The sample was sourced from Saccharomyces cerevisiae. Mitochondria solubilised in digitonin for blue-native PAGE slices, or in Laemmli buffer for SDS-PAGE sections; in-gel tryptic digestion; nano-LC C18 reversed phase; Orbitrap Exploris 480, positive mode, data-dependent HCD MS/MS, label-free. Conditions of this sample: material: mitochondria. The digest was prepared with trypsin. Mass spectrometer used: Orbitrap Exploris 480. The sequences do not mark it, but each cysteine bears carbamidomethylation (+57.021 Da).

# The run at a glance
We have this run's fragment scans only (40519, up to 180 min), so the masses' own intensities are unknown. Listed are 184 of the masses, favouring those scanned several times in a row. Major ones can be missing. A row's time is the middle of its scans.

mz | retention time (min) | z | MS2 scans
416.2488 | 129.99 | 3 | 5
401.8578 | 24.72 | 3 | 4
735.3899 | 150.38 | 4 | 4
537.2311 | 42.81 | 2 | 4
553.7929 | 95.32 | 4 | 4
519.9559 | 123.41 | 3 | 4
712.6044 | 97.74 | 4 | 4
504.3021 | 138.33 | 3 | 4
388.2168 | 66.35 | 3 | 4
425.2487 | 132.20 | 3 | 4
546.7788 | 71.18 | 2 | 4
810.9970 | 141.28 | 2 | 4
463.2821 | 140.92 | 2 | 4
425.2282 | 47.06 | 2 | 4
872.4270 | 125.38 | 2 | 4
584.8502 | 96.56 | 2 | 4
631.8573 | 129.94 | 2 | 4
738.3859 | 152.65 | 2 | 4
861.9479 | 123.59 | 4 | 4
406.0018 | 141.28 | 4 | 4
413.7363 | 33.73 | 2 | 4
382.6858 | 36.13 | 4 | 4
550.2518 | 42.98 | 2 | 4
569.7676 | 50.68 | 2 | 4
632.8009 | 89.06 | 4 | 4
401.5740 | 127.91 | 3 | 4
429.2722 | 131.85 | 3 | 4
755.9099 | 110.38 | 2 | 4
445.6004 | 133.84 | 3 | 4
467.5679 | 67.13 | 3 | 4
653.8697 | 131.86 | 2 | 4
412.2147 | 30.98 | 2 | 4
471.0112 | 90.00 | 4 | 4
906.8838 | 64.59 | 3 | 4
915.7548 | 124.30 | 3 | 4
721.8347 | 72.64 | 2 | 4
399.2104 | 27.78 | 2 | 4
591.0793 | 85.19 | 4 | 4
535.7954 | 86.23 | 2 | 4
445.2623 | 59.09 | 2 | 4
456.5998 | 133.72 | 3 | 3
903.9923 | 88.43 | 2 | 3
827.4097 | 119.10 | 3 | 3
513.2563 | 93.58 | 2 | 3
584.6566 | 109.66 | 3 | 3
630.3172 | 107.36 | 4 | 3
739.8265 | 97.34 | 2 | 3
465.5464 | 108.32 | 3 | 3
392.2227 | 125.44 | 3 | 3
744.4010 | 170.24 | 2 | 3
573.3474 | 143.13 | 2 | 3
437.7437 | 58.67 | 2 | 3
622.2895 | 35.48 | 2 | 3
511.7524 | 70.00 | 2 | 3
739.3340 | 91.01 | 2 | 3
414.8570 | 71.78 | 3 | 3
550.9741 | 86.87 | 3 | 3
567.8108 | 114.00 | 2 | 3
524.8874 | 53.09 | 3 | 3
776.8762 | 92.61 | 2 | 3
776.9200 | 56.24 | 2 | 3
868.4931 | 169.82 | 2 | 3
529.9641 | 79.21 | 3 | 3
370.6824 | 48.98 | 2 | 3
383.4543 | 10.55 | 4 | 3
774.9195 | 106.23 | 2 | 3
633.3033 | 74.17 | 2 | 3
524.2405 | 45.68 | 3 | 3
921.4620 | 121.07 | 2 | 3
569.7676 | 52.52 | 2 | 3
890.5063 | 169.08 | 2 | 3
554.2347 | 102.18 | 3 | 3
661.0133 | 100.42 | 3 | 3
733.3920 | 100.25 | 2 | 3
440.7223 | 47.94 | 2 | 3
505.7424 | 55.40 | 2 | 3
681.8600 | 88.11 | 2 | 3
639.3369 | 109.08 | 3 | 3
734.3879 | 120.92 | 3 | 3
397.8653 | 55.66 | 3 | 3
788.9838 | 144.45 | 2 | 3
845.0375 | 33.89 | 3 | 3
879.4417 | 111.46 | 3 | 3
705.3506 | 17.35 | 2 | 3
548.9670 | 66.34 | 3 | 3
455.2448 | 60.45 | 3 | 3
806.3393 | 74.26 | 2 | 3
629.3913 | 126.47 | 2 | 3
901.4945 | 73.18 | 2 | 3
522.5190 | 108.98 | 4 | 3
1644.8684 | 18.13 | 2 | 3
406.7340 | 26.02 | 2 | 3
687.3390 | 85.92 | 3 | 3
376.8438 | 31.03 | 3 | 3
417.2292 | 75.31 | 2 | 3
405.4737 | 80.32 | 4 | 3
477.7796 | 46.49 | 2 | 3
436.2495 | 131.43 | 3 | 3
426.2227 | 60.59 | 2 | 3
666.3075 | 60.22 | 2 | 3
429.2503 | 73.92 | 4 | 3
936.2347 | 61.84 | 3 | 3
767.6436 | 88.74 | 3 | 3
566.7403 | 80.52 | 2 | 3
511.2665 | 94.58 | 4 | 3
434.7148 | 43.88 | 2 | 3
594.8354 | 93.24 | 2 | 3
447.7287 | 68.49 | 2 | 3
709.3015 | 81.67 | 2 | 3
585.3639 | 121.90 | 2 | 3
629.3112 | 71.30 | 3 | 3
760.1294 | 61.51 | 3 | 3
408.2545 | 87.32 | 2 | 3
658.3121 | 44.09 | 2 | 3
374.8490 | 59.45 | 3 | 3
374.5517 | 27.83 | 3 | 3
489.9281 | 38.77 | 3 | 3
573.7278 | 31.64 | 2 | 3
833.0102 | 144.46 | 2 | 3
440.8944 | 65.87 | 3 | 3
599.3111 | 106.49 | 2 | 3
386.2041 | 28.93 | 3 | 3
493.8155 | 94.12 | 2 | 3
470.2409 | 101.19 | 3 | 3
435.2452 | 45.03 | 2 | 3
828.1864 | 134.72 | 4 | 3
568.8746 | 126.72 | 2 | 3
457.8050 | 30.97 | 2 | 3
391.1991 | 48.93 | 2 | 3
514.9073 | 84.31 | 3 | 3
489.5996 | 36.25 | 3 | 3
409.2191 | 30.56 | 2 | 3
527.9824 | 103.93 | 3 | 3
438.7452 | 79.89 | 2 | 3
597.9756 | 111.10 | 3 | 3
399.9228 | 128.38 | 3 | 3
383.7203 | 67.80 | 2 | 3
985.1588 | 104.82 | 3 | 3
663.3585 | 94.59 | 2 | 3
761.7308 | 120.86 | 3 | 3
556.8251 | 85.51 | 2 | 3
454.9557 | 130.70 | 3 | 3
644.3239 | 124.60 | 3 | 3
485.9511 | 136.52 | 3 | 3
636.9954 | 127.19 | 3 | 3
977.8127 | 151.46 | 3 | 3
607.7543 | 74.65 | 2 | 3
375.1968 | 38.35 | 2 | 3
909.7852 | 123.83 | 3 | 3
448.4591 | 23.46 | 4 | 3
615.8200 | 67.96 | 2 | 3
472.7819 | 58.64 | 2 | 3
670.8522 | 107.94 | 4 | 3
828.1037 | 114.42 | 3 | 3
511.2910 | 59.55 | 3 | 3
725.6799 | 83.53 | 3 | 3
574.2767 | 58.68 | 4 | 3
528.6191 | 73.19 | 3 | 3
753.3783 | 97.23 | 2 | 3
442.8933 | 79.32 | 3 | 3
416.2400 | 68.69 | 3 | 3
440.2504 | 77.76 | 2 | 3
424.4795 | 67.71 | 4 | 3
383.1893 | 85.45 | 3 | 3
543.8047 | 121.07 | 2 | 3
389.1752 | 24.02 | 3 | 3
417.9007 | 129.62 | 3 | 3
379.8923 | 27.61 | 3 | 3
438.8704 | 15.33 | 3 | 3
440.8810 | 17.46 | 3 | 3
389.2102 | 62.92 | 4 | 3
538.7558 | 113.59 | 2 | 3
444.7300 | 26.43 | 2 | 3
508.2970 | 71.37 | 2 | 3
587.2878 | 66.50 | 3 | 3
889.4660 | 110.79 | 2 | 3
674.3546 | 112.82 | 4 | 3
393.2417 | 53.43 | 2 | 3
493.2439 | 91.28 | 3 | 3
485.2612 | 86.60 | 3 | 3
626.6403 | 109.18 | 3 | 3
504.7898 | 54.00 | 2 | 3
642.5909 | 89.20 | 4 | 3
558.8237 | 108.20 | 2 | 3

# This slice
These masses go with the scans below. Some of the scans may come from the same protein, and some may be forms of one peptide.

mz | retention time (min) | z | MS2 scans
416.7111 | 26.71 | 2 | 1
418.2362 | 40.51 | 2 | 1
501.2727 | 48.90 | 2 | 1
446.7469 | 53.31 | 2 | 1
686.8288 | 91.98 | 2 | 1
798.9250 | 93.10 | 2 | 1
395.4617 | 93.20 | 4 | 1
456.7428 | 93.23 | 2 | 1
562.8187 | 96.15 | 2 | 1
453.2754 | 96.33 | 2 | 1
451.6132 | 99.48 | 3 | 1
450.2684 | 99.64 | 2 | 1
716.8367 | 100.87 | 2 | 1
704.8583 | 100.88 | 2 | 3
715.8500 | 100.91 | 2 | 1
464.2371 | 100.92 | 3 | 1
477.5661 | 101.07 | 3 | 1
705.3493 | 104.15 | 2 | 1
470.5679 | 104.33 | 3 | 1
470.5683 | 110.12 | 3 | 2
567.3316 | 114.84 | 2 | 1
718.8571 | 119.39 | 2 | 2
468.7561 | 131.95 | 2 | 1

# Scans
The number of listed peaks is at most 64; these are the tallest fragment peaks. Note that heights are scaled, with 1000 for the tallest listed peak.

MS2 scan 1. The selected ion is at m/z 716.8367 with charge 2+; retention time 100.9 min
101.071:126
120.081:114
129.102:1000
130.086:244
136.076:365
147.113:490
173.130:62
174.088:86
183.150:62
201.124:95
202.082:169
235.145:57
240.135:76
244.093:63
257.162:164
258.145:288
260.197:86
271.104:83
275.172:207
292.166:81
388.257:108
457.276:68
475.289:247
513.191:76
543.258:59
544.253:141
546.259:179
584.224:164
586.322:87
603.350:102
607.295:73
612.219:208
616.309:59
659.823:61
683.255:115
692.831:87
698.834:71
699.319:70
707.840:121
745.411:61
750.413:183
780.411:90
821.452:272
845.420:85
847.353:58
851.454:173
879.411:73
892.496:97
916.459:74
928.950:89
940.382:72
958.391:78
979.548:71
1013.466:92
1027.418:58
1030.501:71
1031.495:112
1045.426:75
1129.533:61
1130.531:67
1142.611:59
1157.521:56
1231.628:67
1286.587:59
Fragment ions:
147.113 → y_1
275.172 → y_2
388.257 → y_3
475.289 → y_4
603.350 → y_5
750.413 → y_6
821.452 → y_7
892.496 → y_8
616.309 → y_11(2+)
659.823 → y_12(2+)
202.082 → b_2
612.219 → b_6
683.255 → b_7
958.391 → b_9
1045.426 → b_10
129.102 → y_1-H2O
130.086 → y_1-NH3
257.162 → y_2-H2O
258.145 → y_2-NH3
457.276 → y_4-H2O
586.322 → y_5-NH3
1013.466 → y_9-H2O
607.295 → y_11-H2O(2+)
271.104 → b_3-H2O
940.382 → b_9-H2O
1027.418 → b_10-H2O
174.088 → a_2
584.224 → a_6
707.840 → precursor-H2O(2+)
173.130 → internal-SI-CO
201.124 → internal-SI
101.071 → Imm-Q
120.081 → Imm-F
Possible peptides:
#1 NSSIDAAFQSLQK and an aluminium ion in place of three protons (+23.958 Da), position not fixed by the fragments (good)

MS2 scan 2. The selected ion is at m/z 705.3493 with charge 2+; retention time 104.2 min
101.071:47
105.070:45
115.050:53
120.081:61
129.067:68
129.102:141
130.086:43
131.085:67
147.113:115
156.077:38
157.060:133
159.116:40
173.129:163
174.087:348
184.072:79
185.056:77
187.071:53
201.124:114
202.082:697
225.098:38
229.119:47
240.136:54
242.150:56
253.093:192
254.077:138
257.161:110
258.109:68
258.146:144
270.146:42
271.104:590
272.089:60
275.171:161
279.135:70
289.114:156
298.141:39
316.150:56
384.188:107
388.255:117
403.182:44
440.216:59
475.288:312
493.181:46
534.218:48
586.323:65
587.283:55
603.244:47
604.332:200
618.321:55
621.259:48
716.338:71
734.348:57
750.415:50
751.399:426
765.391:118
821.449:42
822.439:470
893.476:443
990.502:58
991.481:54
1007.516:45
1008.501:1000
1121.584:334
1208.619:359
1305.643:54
Compared with scan 1, the neutral mass is about 22.97 Da lighter. Recurring here: that scan's b_2, y_1, y_2, y_3 and y_4.
Fragment ions:
147.113 → y_1
275.171 → y_2
388.255 → y_3
475.288 → y_4
604.332 → y_5
751.399 → y_6
822.439 → y_7
893.476 → y_8
1008.501 → y_9
1121.584 → y_10
1208.619 → y_11
202.082 → b_2
289.114 → b_3
129.102 → y_1-H2O
130.086 → y_1-NH3
257.161 → y_2-H2O
258.146 → y_2-NH3
586.323 → y_5-H2O
991.481 → y_9-NH3
184.072 → b_2-H2O
185.056 → b_2-NH3
271.104 → b_3-H2O
272.089 → b_3-NH3
384.188 → b_4-H2O
174.087 → a_2
173.129 → internal-SI-CO
187.071 → internal-DA
201.124 → internal-SI
229.119 → internal-ID
242.150 → internal-LQ
258.109 → internal-DAA
298.141 → internal-SID-H2O
316.150 → internal-SID
403.182 → internal-SSID
101.071 → Imm-Q
120.081 → Imm-F
Possible peptides:
#1 NSSIDAAFQ[+0.9840]SLQK (firm)

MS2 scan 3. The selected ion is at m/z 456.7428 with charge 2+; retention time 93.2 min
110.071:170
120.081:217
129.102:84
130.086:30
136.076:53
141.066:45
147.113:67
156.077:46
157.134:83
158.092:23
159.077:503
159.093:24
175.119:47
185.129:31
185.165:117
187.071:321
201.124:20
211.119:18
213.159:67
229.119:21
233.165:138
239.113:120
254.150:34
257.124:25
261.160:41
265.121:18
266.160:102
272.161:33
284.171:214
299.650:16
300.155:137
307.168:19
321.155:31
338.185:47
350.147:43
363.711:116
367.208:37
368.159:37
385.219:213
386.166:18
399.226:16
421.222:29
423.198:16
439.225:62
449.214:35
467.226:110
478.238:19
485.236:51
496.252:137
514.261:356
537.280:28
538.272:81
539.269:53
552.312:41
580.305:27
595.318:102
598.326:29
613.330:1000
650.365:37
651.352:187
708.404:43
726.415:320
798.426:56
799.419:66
Fragment ions:
147.113 → y_1
284.171 → y_2
385.219 → y_3
514.261 → y_4
613.330 → y_5
307.168 → y_5(2+)
726.415 → y_6
363.711 → y_6(2+)
187.071 → b_2
300.155 → b_3
399.226 → b_4
129.102 → y_1-H2O
130.086 → y_1-NH3
266.160 → y_2-H2O
367.208 → y_3-H2O
496.252 → y_4-H2O
595.318 → y_5-H2O
708.404 → y_6-H2O
159.077 → a_2
272.161 → a_3
157.134 → internal-AI-CO
185.129 → internal-AI
185.165 → internal-IV-CO
201.124 → internal-VE-CO
211.119 → internal-TH-CO
213.159 → internal-IV
229.119 → internal-VE
239.113 → internal-TH
350.147 → internal-ETH-H2O
368.159 → internal-ETH
467.226 → internal-VETH
110.071 → Imm-H
Possible peptides:
#1 DAIVETHK (firm)

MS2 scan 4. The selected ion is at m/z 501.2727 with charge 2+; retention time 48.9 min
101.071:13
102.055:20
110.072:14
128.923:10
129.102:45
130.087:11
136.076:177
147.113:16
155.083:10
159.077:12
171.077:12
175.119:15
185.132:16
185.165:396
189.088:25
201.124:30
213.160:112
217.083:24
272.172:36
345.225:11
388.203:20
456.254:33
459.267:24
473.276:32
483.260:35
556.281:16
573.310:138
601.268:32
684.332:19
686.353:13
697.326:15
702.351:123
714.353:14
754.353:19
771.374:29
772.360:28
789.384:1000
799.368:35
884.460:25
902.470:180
Fragment ions:
345.225 → y_3
459.267 → y_4
573.310 → y_5
702.351 → y_6
789.384 → y_7
902.470 → y_8
213.160 → b_2
556.281 → y_5-NH3
771.374 → y_7-H2O
772.360 → y_7-NH3
884.460 → y_8-H2O
185.165 → a_2
189.088 → internal-SE-CO
201.124 → internal-LS
217.083 → internal-SE
102.055 → Imm-E
Possible peptides:
#1 VLSENNRLG (firm)

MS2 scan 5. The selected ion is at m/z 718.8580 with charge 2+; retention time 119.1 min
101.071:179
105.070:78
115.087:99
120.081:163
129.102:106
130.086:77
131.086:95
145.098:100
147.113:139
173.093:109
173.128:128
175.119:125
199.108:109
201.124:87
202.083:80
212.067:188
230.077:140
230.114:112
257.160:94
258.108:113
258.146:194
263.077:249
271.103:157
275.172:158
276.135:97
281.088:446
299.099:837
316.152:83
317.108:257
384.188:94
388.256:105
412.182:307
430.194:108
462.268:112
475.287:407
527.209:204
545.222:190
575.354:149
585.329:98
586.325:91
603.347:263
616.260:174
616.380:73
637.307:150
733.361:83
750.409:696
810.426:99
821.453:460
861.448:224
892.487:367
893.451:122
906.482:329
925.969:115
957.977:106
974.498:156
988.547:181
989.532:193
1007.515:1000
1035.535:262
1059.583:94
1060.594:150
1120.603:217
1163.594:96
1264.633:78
Relative to scan 1, the neutral mass is about 4.04 Da heavier. The peaks in common include scan 1's y_1, y_2, y_3, y_4, y_5, y_6, y_7 and y_8. Moved by the same mass: scan 1's b_6 to 616.260.
Fragment ions:
147.113 → y_1
275.172 → y_2
388.256 → y_3
475.287 → y_4
603.347 → y_5
750.409 → y_6
821.453 → y_7
892.487 → y_8
1007.515 → y_9
1120.603 → y_10
230.077 → b_2
317.108 → b_3
430.194 → b_4
545.222 → b_5
616.260 → b_6
129.102 → y_1-H2O
130.086 → y_1-NH3
257.160 → y_2-H2O
258.146 → y_2-NH3
585.329 → y_5-H2O
586.325 → y_5-NH3
212.067 → b_2-H2O
299.099 → b_3-H2O
412.182 → b_4-H2O
527.209 → b_5-H2O
202.083 → a_2
173.128 → internal-SI-CO
201.124 → internal-SI
258.108 → internal-DAA
276.135 → internal-FQ
316.152 → internal-SID
101.071 → Imm-Q
120.081 → Imm-F
Possible peptides:
#1 [+27.9949]-NSSIDAAFQSLQK (good)

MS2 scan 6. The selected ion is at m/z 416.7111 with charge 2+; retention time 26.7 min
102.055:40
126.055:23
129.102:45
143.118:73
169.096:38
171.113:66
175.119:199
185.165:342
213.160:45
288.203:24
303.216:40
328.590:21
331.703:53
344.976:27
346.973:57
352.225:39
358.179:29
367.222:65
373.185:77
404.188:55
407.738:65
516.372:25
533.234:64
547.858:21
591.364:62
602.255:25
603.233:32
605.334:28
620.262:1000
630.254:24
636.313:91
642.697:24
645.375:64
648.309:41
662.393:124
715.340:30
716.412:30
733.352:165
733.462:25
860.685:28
Relative to scan 4, the neutral mass is about 169.12 Da lighter. Shared peaks include that scan's b_2. Moved by the same mass: that scan's y_5 to 404.188 (y_3 here), y_6 to 533.234 (y_4 here), y_7 to 620.262 (y_5 here), y_8 to 733.352 (y_6 here).
Fragment ions:
175.119 → y_1
404.188 → y_3
533.234 → y_4
620.262 → y_5
733.352 → y_6
213.160 → b_2
602.255 → y_5-H2O
603.233 → y_5-NH3
715.340 → y_6-H2O
185.165 → a_2
102.055 → Imm-E
Possible peptides:
#1 VLSENN[+0.9840]R (good)
#2 VLSEN[+0.9840]NR (speculative)

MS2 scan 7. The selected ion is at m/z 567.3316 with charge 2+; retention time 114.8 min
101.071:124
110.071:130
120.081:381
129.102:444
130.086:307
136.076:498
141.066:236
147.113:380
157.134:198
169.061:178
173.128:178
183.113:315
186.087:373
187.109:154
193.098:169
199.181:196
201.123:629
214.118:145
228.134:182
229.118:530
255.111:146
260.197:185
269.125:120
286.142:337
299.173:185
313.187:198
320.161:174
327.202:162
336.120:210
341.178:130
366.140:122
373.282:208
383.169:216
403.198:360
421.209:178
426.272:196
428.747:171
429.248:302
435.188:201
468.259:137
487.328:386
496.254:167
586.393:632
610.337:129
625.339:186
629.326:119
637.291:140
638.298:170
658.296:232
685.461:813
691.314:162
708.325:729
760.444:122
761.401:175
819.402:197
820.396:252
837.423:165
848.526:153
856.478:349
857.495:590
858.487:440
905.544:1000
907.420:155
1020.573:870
Fragment ions:
147.113 → y_1
260.197 → y_2
373.282 → y_3
487.328 → y_4
586.393 → y_5
685.461 → y_6
848.526 → y_7
905.544 → y_8
1020.573 → y_9
229.118 → b_2
286.142 → b_3
129.102 → y_1-H2O
130.086 → y_1-NH3
629.326 → b_6-H2O
201.123 → a_2
313.187 → internal-VVN
320.161 → internal-GYV
327.202 → internal-VNL
336.120 → internal-DGY
426.272 → internal-VVNL
435.188 → internal-DGYV
136.076 → Imm-Y
Possible peptides:
#1 LDGYVVNLLK (firm)

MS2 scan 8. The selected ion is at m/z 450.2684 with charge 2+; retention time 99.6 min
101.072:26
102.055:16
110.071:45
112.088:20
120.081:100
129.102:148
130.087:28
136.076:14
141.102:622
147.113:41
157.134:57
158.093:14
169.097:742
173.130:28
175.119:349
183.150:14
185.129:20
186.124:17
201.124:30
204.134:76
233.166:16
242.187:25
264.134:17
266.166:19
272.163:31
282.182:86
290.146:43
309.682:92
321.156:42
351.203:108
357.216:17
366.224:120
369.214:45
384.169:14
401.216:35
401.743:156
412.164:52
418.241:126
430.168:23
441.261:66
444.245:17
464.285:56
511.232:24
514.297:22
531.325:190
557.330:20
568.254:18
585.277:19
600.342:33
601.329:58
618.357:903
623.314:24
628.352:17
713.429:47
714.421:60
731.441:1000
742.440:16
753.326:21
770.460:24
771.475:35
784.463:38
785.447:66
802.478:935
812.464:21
Fragment ions:
175.119 → y_1
290.146 → y_2
418.241 → y_3
531.325 → y_4
266.166 → y_4(2+)
618.357 → y_5
309.682 → y_5(2+)
731.441 → y_6
366.224 → y_6(2+)
802.478 → y_7
401.743 → y_7(2+)
169.097 → b_2
282.182 → b_3
369.214 → b_4
158.093 → y_1-NH3
401.216 → y_3-NH3
514.297 → y_4-NH3
600.342 → y_5-H2O
601.329 → y_5-NH3
713.429 → y_6-H2O
714.421 → y_6-NH3
357.216 → y_6-H2O(2+)
784.463 → y_7-H2O
785.447 → y_7-NH3
351.203 → b_4-H2O
464.285 → b_5-H2O
141.102 → a_2
441.261 → precursor-H2O(2+)
157.134 → internal-AL-CO
173.130 → internal-LS-CO
185.129 → internal-AL
201.124 → internal-LS
242.187 → internal-LK
272.163 → internal-ALS
444.245 → internal-SLKD
112.088 → Imm-R-NH3
Possible peptides:
#1 PALSLKDR (firm)

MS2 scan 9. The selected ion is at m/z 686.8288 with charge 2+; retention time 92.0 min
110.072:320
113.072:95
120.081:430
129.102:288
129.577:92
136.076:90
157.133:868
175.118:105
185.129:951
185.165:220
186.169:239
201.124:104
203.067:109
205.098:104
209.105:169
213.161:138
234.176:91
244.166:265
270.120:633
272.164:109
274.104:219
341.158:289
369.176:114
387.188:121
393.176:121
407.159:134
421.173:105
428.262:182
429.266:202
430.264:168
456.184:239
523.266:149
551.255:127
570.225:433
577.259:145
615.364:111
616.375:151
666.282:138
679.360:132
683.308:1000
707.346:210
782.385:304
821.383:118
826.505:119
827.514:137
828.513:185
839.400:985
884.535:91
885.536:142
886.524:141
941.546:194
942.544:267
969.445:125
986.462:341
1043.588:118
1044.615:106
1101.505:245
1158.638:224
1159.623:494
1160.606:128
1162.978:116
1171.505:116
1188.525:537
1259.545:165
Fragment ions:
270.120 → y_2
341.158 → y_3
456.184 → y_4
570.225 → y_5
683.308 → y_6
782.385 → y_7
839.400 → y_8
986.462 → y_9
1101.505 → y_10
551.255 → y_10(2+)
1188.525 → y_11
1259.545 → y_12
185.129 → b_2
272.164 → b_3
387.188 → b_4
666.282 → y_6-NH3
821.383 → y_8-H2O
969.445 → y_9-NH3
1171.505 → y_11-NH3
369.176 → b_4-H2O
157.133 → a_2
244.166 → a_3
185.165 → internal-VL-CO
203.067 → internal-SD
205.098 → internal-FG
209.105 → internal-AH
213.161 → internal-VL
274.104 → internal-ASD
407.159 → internal-SDFG
421.173 → internal-ASDF
110.072 → Imm-H
120.081 → Imm-F
Possible peptides:
#1 IASDFGVLNDAHN (firm)

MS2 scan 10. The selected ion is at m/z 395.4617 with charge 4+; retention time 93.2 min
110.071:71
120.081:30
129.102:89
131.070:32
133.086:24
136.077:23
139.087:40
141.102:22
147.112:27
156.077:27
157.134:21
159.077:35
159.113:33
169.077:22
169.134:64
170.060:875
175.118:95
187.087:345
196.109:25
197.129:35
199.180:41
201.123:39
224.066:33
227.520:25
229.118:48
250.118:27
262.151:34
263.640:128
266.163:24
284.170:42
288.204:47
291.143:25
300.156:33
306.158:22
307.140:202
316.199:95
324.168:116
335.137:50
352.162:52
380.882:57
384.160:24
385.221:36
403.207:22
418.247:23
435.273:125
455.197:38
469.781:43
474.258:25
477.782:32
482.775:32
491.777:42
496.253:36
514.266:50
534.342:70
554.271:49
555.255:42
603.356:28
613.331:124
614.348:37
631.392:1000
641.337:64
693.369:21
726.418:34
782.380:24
Fragment ions:
147.112 → y_1
284.170 → y_2
385.221 → y_3
514.266 → y_4
613.331 → y_5
726.418 → y_6
455.197 → b_4
554.271 → b_5
782.380 → b_7
129.102 → y_1-H2O
266.163 → y_2-H2O
496.253 → y_4-H2O
110.071 → Imm-H
Possible peptides:
#1 D[-18.0106]RNSVIDAIVETHK (speculative)
#2 DRNS[-18.0106]VIDAIVETHK (speculative)
#3 DRNSVID[-18.0106]AIVETHK (speculative)

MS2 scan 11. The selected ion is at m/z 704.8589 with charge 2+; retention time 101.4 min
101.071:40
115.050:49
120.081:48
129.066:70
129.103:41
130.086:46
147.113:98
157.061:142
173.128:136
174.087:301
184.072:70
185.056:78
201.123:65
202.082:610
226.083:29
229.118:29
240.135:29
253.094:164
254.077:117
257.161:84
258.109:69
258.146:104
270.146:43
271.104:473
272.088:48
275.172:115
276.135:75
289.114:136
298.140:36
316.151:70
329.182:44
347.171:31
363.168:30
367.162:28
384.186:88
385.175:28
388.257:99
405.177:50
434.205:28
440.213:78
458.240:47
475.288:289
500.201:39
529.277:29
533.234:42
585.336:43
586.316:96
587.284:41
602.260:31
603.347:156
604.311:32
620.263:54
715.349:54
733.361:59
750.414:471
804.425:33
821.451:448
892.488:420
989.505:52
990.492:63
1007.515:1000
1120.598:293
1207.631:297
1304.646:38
Compared with scan 2, this peptide measures about 0.98 Da lighter. The peaks in common include scan 2's b_2, b_3, y_1, y_2, y_3 and y_4. Shifted by that mass: scan 2's y_5 to 603.347, y_6 to 750.414, y_7 to 821.451, y_8 to 892.488, y_9 to 1007.515.
Fragment ions:
147.113 → y_1
275.172 → y_2
388.257 → y_3
475.288 → y_4
603.347 → y_5
750.414 → y_6
821.451 → y_7
892.488 → y_8
1007.515 → y_9
1120.598 → y_10
1207.631 → y_11
202.082 → b_2
289.114 → b_3
129.103 → y_1-H2O
130.086 → y_1-NH3
257.161 → y_2-H2O
258.146 → y_2-NH3
585.336 → y_5-H2O
586.316 → y_5-NH3
804.425 → y_7-NH3
989.505 → y_9-H2O
990.492 → y_9-NH3
184.072 → b_2-H2O
185.056 → b_2-NH3
271.104 → b_3-H2O
272.088 → b_3-NH3
384.186 → b_4-H2O
385.175 → b_4-NH3
500.201 → b_5-NH3
174.087 → a_2
173.128 → internal-SI-CO
201.123 → internal-SI
229.118 → internal-ID
258.109 → internal-DAA
276.135 → internal-FQ
298.140 → internal-SID-H2O
316.151 → internal-SID
329.182 → internal-QSL
347.171 → internal-AFQ
363.168 → internal-FQS
405.177 → internal-DAAF
434.205 → internal-AFQS
101.071 → Imm-Q
120.081 → Imm-F
Possible peptides:
#1 NSSIDAAFQSLQK (firm)

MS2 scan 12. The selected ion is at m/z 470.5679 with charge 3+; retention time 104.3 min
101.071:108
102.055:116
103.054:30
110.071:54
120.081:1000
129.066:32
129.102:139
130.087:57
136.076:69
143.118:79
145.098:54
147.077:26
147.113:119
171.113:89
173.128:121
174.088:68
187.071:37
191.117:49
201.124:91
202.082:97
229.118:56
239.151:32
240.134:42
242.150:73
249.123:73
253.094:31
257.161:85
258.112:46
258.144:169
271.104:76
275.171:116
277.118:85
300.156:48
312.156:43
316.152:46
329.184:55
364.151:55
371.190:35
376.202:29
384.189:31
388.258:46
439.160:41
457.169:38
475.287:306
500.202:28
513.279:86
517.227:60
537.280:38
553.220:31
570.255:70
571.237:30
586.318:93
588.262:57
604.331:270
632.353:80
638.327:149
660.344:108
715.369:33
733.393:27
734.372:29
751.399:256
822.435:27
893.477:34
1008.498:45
The same neutral mass as scan 2, in a different charge state and at about the same time. The peaks in common include that scan's y_2, y_3, y_4, y_5, y_6, y_7, y_8 and y_9.
Fragment ions:
147.113 → y_1
275.171 → y_2
388.258 → y_3
475.287 → y_4
604.331 → y_5
751.399 → y_6
376.202 → y_6(2+)
822.435 → y_7
893.477 → y_8
1008.498 → y_9
202.082 → b_2
517.227 → b_5
588.262 → b_6
129.102 → y_1-H2O
130.087 → y_1-NH3
257.161 → y_2-H2O
258.144 → y_2-NH3
586.318 → y_5-H2O
733.393 → y_6-H2O
734.372 → y_6-NH3
271.104 → b_3-H2O
384.189 → b_4-H2O
500.202 → b_5-NH3
570.255 → b_6-H2O
571.237 → b_6-NH3
174.088 → a_2
173.128 → internal-SI-CO
187.071 → internal-DA
201.124 → internal-SI
229.118 → internal-ID
242.150 → internal-LQ
249.123 → internal-FQ[+0.9840]-CO
277.118 → internal-FQ[+0.9840]
300.156 → internal-IDA
316.152 → internal-SID
329.184 → internal-SLQ
364.151 → internal-FQ[+0.9840]S
371.190 → internal-IDAA
101.071 → Imm-Q
120.081 → Imm-F
Possible peptides:
#1 NSSIDAAFQ[+0.9840]SLQK (firm)

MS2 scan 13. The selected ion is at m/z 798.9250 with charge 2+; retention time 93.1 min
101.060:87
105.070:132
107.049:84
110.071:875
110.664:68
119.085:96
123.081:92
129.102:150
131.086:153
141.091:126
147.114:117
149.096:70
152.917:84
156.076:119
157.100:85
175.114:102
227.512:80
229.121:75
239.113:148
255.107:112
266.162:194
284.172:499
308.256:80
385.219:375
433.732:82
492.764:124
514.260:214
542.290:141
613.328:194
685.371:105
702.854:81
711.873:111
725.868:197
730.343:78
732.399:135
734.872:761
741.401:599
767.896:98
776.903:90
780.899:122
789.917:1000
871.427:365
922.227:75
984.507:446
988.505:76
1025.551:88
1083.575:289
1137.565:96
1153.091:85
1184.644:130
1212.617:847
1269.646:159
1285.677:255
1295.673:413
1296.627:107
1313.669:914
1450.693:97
Relative to scan 3, this peptide measures about 684.36 Da heavier. Recurring here: that scan's y_1, y_2, y_3, y_4 and y_5. Shifted by that mass: that scan's b_2 to 871.427 (b_8 here), b_3 to 984.507 (b_9 here), b_4 to 1083.575 (b_10 here).
Fragment ions:
147.114 → y_1
284.172 → y_2
385.219 → y_3
514.260 → y_4
613.328 → y_5
1025.551 → y_9
741.401 → y_13(2+)
685.371 → b_6
871.427 → b_8
984.507 → b_9
492.764 → b_9(2+)
1083.575 → b_10
542.290 → b_10(2+)
1212.617 → b_11
1313.669 → b_12
725.868 → b_13(2+)
129.102 → y_1-H2O
266.162 → y_2-H2O
732.399 → y_13-H2O(2+)
255.107 → b_2-NH3
1295.673 → b_12-H2O
1296.627 → b_12-NH3
1285.677 → a_12
789.917 → precursor-H2O(2+)
239.113 → internal-TH
110.071 → Imm-H
Possible peptides:
#1 DRNSVIDAIVETHK (good)

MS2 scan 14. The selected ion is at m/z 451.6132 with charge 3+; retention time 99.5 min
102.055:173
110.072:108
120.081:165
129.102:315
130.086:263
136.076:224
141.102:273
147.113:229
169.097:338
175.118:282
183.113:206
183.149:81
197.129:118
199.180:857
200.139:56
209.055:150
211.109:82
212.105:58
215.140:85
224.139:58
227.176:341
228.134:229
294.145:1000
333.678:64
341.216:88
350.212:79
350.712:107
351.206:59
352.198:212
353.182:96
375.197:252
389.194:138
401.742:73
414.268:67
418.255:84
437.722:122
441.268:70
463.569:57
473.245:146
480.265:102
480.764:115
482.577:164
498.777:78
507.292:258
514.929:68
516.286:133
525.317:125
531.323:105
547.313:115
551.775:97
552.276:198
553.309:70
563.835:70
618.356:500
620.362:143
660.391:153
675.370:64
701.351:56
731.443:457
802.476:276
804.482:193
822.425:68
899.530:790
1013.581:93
Compared with scan 8, the neutral mass is about 453.30 Da heavier. Recurring here: that scan's y_1, y_4, y_5, y_6, y_7 and y_7(2+).
Fragment ions:
175.118 → y_1
531.323 → y_4
618.356 → y_5
731.443 → y_6
802.476 → y_7
401.742 → y_7(2+)
899.530 → y_8
1013.581 → y_9
507.292 → y_9(2+)
563.835 → y_10(2+)
227.176 → b_2
441.268 → y_8-H2O(2+)
498.777 → y_9-NH3(2+)
199.180 → a_2
341.216 → internal-LLN
Possible peptides:
#1 LLLNPALSLKDR (firm)

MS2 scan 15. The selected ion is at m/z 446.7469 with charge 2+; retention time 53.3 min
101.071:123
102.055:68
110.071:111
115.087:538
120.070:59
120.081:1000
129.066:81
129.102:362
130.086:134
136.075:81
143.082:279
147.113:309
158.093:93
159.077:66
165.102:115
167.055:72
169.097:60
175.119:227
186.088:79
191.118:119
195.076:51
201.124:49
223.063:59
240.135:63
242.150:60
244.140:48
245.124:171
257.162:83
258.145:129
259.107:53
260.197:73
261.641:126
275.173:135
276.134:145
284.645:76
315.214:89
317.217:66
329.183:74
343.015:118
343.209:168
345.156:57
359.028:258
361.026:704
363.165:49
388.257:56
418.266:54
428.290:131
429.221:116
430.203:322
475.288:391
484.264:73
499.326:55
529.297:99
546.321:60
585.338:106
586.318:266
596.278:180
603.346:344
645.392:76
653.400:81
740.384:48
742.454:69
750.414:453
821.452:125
Against scan 11, the neutral mass is about 516.22 Da lighter. The peaks in common include scan 11's y_1, y_2, y_3, y_4, y_5, y_6 and y_7.
Fragment ions:
147.113 → y_1
275.173 → y_2
388.257 → y_3
475.288 → y_4
603.346 → y_5
750.414 → y_6
821.452 → y_7
143.082 → b_2
129.102 → y_1-H2O
130.086 → y_1-NH3
257.162 → y_2-H2O
258.145 → y_2-NH3
585.338 → y_5-H2O
586.318 → y_5-NH3
115.087 → a_2
201.124 → internal-SL
242.150 → internal-LQ
276.134 → internal-FQ
329.183 → internal-QSL
345.156 → internal-FQS-H2O
363.165 → internal-FQS
101.071 → Imm-Q
120.081 → Imm-F
Possible peptides:
#1 AAFQSLQK (firm)

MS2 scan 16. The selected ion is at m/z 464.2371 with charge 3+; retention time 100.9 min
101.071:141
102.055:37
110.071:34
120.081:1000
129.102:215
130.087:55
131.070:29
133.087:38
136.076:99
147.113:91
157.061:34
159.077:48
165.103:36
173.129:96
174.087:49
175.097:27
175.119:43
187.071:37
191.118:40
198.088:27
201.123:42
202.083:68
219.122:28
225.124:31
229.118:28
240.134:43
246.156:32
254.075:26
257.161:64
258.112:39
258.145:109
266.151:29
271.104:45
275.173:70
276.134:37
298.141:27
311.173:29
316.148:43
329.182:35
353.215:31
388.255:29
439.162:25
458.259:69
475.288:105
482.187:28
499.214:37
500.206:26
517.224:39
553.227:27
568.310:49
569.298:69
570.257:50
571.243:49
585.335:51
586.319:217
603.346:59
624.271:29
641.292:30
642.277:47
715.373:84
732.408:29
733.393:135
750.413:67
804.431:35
Against scan 11, this peptide measures about 18.01 Da lighter. Recurring here: that scan's b_2, y_1, y_2, y_3, y_4, y_5 and y_6.
Fragment ions:
147.113 → y_1
275.173 → y_2
388.255 → y_3
475.288 → y_4
603.346 → y_5
750.413 → y_6
202.083 → b_2
499.214 → b_5
570.257 → b_6
641.292 → b_7
129.102 → y_1-H2O
130.087 → y_1-NH3
257.161 → y_2-H2O
258.145 → y_2-NH3
458.259 → y_4-NH3
585.335 → y_5-H2O
586.319 → y_5-NH3
732.408 → y_6-H2O
733.393 → y_6-NH3
804.431 → y_7-NH3
271.104 → b_3-H2O
482.187 → b_5-NH3
553.227 → b_6-NH3
624.271 → b_7-NH3
174.087 → a_2
173.129 → internal-SI-CO
201.123 → internal-SI
276.134 → internal-FQ
298.141 → internal-SID[-18.0106]
311.173 → internal-QSL-H2O
329.182 → internal-QSL
101.071 → Imm-Q
120.081 → Imm-F
Possible peptides:
#1 NSSID[-18.0106]AAFQSLQK (tentative)
#2 NSS[-18.0106]IDAAFQSLQK (speculative)

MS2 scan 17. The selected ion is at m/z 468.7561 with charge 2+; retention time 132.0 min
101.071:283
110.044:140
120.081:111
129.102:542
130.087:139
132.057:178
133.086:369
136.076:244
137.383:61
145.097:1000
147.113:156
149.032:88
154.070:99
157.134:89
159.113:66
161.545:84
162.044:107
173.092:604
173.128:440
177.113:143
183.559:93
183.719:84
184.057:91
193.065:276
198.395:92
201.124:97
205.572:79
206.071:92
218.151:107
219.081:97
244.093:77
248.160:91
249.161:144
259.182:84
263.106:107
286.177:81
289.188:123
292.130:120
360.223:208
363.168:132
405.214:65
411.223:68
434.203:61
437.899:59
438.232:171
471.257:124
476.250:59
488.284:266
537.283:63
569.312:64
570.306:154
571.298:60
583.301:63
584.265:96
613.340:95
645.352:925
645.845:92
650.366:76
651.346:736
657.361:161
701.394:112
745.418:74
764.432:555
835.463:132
Fragment ions:
147.113 → y_1
218.151 → y_2
289.188 → y_3
360.223 → y_4
488.284 → y_5
651.346 → y_6
764.432 → y_7
835.463 → y_8
173.092 → b_2
286.177 → b_3
129.102 → y_1-H2O
130.087 → y_1-NH3
201.124 → y_2-NH3
471.257 → y_5-NH3
145.097 → a_2
363.168 → internal-YQA
405.214 → internal-LYQ
434.203 → internal-YQAA
476.250 → internal-ALYQ
101.071 → Imm-Q
136.076 → Imm-Y
Possible peptides:
#1 TALYQAAAK (good)

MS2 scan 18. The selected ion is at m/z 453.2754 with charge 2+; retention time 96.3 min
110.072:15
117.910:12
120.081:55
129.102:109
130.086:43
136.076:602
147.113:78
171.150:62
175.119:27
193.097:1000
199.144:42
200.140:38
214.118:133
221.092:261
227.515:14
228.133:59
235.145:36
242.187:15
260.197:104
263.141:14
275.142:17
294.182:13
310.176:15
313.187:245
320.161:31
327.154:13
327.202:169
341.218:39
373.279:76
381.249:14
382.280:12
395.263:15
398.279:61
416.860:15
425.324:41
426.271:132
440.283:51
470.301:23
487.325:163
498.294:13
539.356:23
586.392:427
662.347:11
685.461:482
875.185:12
Compared with scan 7, the neutral mass is about 228.11 Da lighter. The peaks in common include scan 7's y_1, y_2, y_3, y_4, y_5 and y_6.
Fragment ions:
147.113 → y_1
260.197 → y_2
373.279 → y_3
487.325 → y_4
586.392 → y_5
685.461 → y_6
221.092 → b_2
320.161 → b_3
129.102 → y_1-H2O
130.086 → y_1-NH3
242.187 → y_2-H2O
470.301 → y_4-NH3
193.097 → a_2
171.150 → internal-VV-CO
199.144 → internal-VV
200.140 → internal-NL-CO
214.118 → internal-VN
228.133 → internal-NL
235.145 → internal-YV-CO
263.141 → internal-YV
313.187 → internal-VVN
327.202 → internal-VNL
341.218 → internal-NLL
426.271 → internal-VVNL
136.076 → Imm-Y
Possible peptides:
#1 GYVVNLLK (firm)

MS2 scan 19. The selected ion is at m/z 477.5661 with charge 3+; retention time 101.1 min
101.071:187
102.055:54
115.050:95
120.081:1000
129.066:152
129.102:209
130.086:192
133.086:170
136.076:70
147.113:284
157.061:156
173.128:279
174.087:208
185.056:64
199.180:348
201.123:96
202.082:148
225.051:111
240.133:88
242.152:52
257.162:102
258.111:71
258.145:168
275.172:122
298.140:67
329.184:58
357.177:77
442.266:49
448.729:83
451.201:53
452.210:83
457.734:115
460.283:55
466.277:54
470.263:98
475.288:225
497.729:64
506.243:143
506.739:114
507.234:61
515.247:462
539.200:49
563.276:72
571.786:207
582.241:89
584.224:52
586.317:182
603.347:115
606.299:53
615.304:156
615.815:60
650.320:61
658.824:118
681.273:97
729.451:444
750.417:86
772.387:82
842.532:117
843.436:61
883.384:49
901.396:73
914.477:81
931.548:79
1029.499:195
Fragment ions: -
Possible peptides: not identified

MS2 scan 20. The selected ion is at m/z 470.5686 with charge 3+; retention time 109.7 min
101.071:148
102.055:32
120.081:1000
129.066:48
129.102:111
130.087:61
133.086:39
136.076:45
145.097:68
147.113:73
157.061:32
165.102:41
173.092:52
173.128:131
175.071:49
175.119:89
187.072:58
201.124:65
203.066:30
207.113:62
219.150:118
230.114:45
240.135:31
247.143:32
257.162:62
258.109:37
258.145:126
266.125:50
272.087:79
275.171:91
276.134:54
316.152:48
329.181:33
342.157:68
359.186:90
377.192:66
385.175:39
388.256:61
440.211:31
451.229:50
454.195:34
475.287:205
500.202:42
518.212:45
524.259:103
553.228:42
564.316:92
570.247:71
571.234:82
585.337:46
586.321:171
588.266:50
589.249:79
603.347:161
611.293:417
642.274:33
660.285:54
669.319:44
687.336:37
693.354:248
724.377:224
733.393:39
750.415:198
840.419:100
Same neutral mass as scan 2, at another charge, but 6 min later. A modification may sit on another residue here, which would move the fragments between the two sites. Recurring here: scan 2's y_1, y_2, y_3 and y_4.
Fragment ions:
147.113 → y_1
275.171 → y_2
388.256 → y_3
475.287 → y_4
603.347 → y_5
750.415 → y_6
203.066 → b_2
518.212 → b_5
589.249 → b_6
660.285 → b_7
129.102 → y_1-H2O
130.087 → y_1-NH3
257.162 → y_2-H2O
258.145 → y_2-NH3
585.337 → y_5-H2O
586.321 → y_5-NH3
733.393 → y_6-NH3
272.087 → b_3-H2O
385.175 → b_4-H2O
500.202 → b_5-H2O
571.234 → b_6-H2O
642.274 → b_7-H2O
175.071 → a_2
173.128 → internal-SI-CO
187.072 → internal-DA
201.124 → internal-SI
258.109 → internal-DAA
276.134 → internal-FQ
316.152 → internal-SID
329.181 → internal-QSL
101.071 → Imm-Q
120.081 → Imm-F
Possible peptides:
#1 N[+0.9840]SSIDAAFQSLQK (firm)

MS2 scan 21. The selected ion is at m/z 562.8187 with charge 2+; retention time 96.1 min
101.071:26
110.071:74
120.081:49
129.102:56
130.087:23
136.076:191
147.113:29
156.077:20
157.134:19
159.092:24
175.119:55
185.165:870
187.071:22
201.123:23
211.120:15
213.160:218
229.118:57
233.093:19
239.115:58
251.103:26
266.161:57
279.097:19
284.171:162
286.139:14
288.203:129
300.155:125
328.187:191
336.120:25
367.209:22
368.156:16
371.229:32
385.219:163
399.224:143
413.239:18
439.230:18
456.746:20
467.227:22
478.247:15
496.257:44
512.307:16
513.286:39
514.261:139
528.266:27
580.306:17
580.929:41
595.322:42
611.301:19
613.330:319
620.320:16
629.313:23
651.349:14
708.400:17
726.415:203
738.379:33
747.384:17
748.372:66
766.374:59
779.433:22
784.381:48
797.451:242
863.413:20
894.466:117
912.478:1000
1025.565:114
Compared with scan 3, this peptide measures about 212.15 Da heavier. The peaks in common include scan 3's y_1, y_2, y_3, y_4, y_5 and y_6. Moved by the same mass: that scan's b_2 to 399.224 (b_4 here), b_3 to 512.307 (b_5 here).
Fragment ions:
147.113 → y_1
284.171 → y_2
385.219 → y_3
514.261 → y_4
613.330 → y_5
726.415 → y_6
797.451 → y_7
912.478 → y_8
456.746 → y_8(2+)
1025.565 → y_9
513.286 → y_9(2+)
213.160 → b_2
328.187 → b_3
399.224 → b_4
512.307 → b_5
129.102 → y_1-H2O
130.087 → y_1-NH3
266.161 → y_2-H2O
367.209 → y_3-H2O
496.257 → y_4-H2O
595.322 → y_5-H2O
708.400 → y_6-H2O
779.433 → y_7-H2O
894.466 → y_8-H2O
185.165 → a_2
371.229 → a_4
187.071 → internal-DA
201.123 → internal-ID-CO
211.120 → internal-TH-CO
229.118 → internal-ID
239.115 → internal-TH
300.155 → internal-IDA
368.156 → internal-ETH
413.239 → internal-IDAI
467.227 → internal-VETH
110.071 → Imm-H
Possible peptides:
#1 VIDAIVETHK (firm)

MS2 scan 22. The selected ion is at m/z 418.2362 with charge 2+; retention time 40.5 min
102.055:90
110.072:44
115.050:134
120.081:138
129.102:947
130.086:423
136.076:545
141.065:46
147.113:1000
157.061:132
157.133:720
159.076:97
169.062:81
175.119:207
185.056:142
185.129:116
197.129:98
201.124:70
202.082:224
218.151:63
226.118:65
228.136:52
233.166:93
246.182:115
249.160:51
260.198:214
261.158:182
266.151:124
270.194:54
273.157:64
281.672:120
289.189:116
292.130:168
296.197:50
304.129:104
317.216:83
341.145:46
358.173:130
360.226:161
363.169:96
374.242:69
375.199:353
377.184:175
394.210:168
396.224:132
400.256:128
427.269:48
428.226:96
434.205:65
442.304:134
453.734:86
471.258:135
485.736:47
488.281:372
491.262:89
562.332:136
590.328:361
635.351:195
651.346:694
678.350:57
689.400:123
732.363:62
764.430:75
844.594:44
Against scan 17, the neutral mass is about 101.04 Da lighter. Shared peaks include that scan's y_1, y_2, y_3, y_4, y_5, y_6 and y_7.
Fragment ions:
147.113 → y_1
218.151 → y_2
289.189 → y_3
360.226 → y_4
488.281 → y_5
651.346 → y_6
764.430 → y_7
185.129 → b_2
129.102 → y_1-H2O
130.086 → y_1-NH3
201.124 → y_2-NH3
471.258 → y_5-NH3
157.133 → a_2
363.169 → internal-YQA
434.205 → internal-YQAA
136.076 → Imm-Y
Possible peptides:
#1 ALYQAAAK (firm)

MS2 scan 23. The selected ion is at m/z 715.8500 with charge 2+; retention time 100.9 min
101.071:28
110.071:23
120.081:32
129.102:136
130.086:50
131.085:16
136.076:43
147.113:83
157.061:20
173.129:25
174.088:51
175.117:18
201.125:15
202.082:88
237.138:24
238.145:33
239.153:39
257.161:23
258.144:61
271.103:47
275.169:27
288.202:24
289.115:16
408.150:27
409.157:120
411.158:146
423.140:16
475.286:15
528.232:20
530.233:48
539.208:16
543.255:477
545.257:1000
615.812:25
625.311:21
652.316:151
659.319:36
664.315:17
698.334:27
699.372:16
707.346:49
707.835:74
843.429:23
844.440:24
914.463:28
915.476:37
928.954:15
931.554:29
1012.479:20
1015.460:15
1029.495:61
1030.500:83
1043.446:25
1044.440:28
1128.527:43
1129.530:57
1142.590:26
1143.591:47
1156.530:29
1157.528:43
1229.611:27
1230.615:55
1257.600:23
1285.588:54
Against scan 11, the neutral mass is about 21.98 Da heavier. Shared peaks include scan 11's b_2, b_3, y_1, y_2 and y_4. Shifted by that mass: that scan's y_9 to 1029.495, y_10 to 1142.590, y_11 to 1229.611.
Fragment ions:
147.113 → y_1
275.169 → y_2
475.286 → y_4
1029.495 → y_9
1142.590 → y_10
1229.611 → y_11
202.082 → b_2
289.115 → b_3
539.208 → b_5
1043.446 → b_10
1156.530 → b_11
129.102 → y_1-H2O
130.086 → y_1-NH3
257.161 → y_2-H2O
258.144 → y_2-NH3
1012.479 → y_9-NH3
271.103 → b_3-H2O
174.088 → a_2
1128.527 → a_11
707.346 → precursor-NH3(2+)
101.071 → Imm-Q
120.081 → Imm-F
1044.440 → b_10 13C
1129.530 → a_11 13C
Possible peptides:
#1 NSSIDAAFQSLQK plus a sodium ion in place of a proton (+21.982 Da), site not determined (good)

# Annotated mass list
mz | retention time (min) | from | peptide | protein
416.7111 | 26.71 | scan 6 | VLSENN[+0.9840]R (site uncertain) | ATP5
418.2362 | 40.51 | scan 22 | ALYQAAAK | ATP5
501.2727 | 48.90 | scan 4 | VLSENNRLG | ATP5
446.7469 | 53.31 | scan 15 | AAFQSLQK | ATP5
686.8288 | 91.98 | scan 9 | IASDFGVLNDAHN | ATP5
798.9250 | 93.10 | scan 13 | DRNSVIDAIVETHK | ATP5
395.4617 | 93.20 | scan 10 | D[-18.0106]RNSVIDAIVETHK (only a guess) | ATP5, if the peptide is right
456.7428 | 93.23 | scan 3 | DAIVETHK | ATP5
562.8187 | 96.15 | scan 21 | VIDAIVETHK | ATP5
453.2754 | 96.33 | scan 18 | GYVVNLLK | ATP5
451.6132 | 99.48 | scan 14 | LLLNPALSLKDR | ATP5
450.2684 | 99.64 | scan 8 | PALSLKDR | ATP5
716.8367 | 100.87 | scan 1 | NSSIDAAFQSLQK with an aluminium ion in place of three protons (+23.958 Da); the site is not settled | ATP5
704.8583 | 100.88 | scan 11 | NSSIDAAFQSLQK | ATP5
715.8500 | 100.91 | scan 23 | NSSIDAAFQSLQK with a sodium ion in place of a proton (+21.982 Da); the site is not settled | ATP5
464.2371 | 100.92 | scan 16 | NSSID[-18.0106]AAFQSLQK (site uncertain) | ATP5
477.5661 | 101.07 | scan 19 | unlabelled | -
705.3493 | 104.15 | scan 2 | NSSIDAAFQ[+0.9840]SLQK | ATP5
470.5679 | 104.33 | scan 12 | NSSIDAAFQ[+0.9840]SLQK | ATP5
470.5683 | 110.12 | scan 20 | N[+0.9840]SSIDAAFQSLQK | ATP5
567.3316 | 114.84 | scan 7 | LDGYVVNLLK | ATP5
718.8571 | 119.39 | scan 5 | [+27.9949]-NSSIDAAFQSLQK | ATP5
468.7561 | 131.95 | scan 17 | TALYQAAAK | ATP5

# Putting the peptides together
- Scans 1, 2, 3, 4, 5, 6, 7, 8, 9, 11, 12, 13, 14, 15, 16, 17, 18, 20, 21, 22 and 23: 14 peptides of ATP synthase subunit 5, mitochondrial (ATP5, P09457). These scans cover residues 38-59, 73-96, 98-116 and 121-133 of its 212 residues. Scan 10 may belong here too.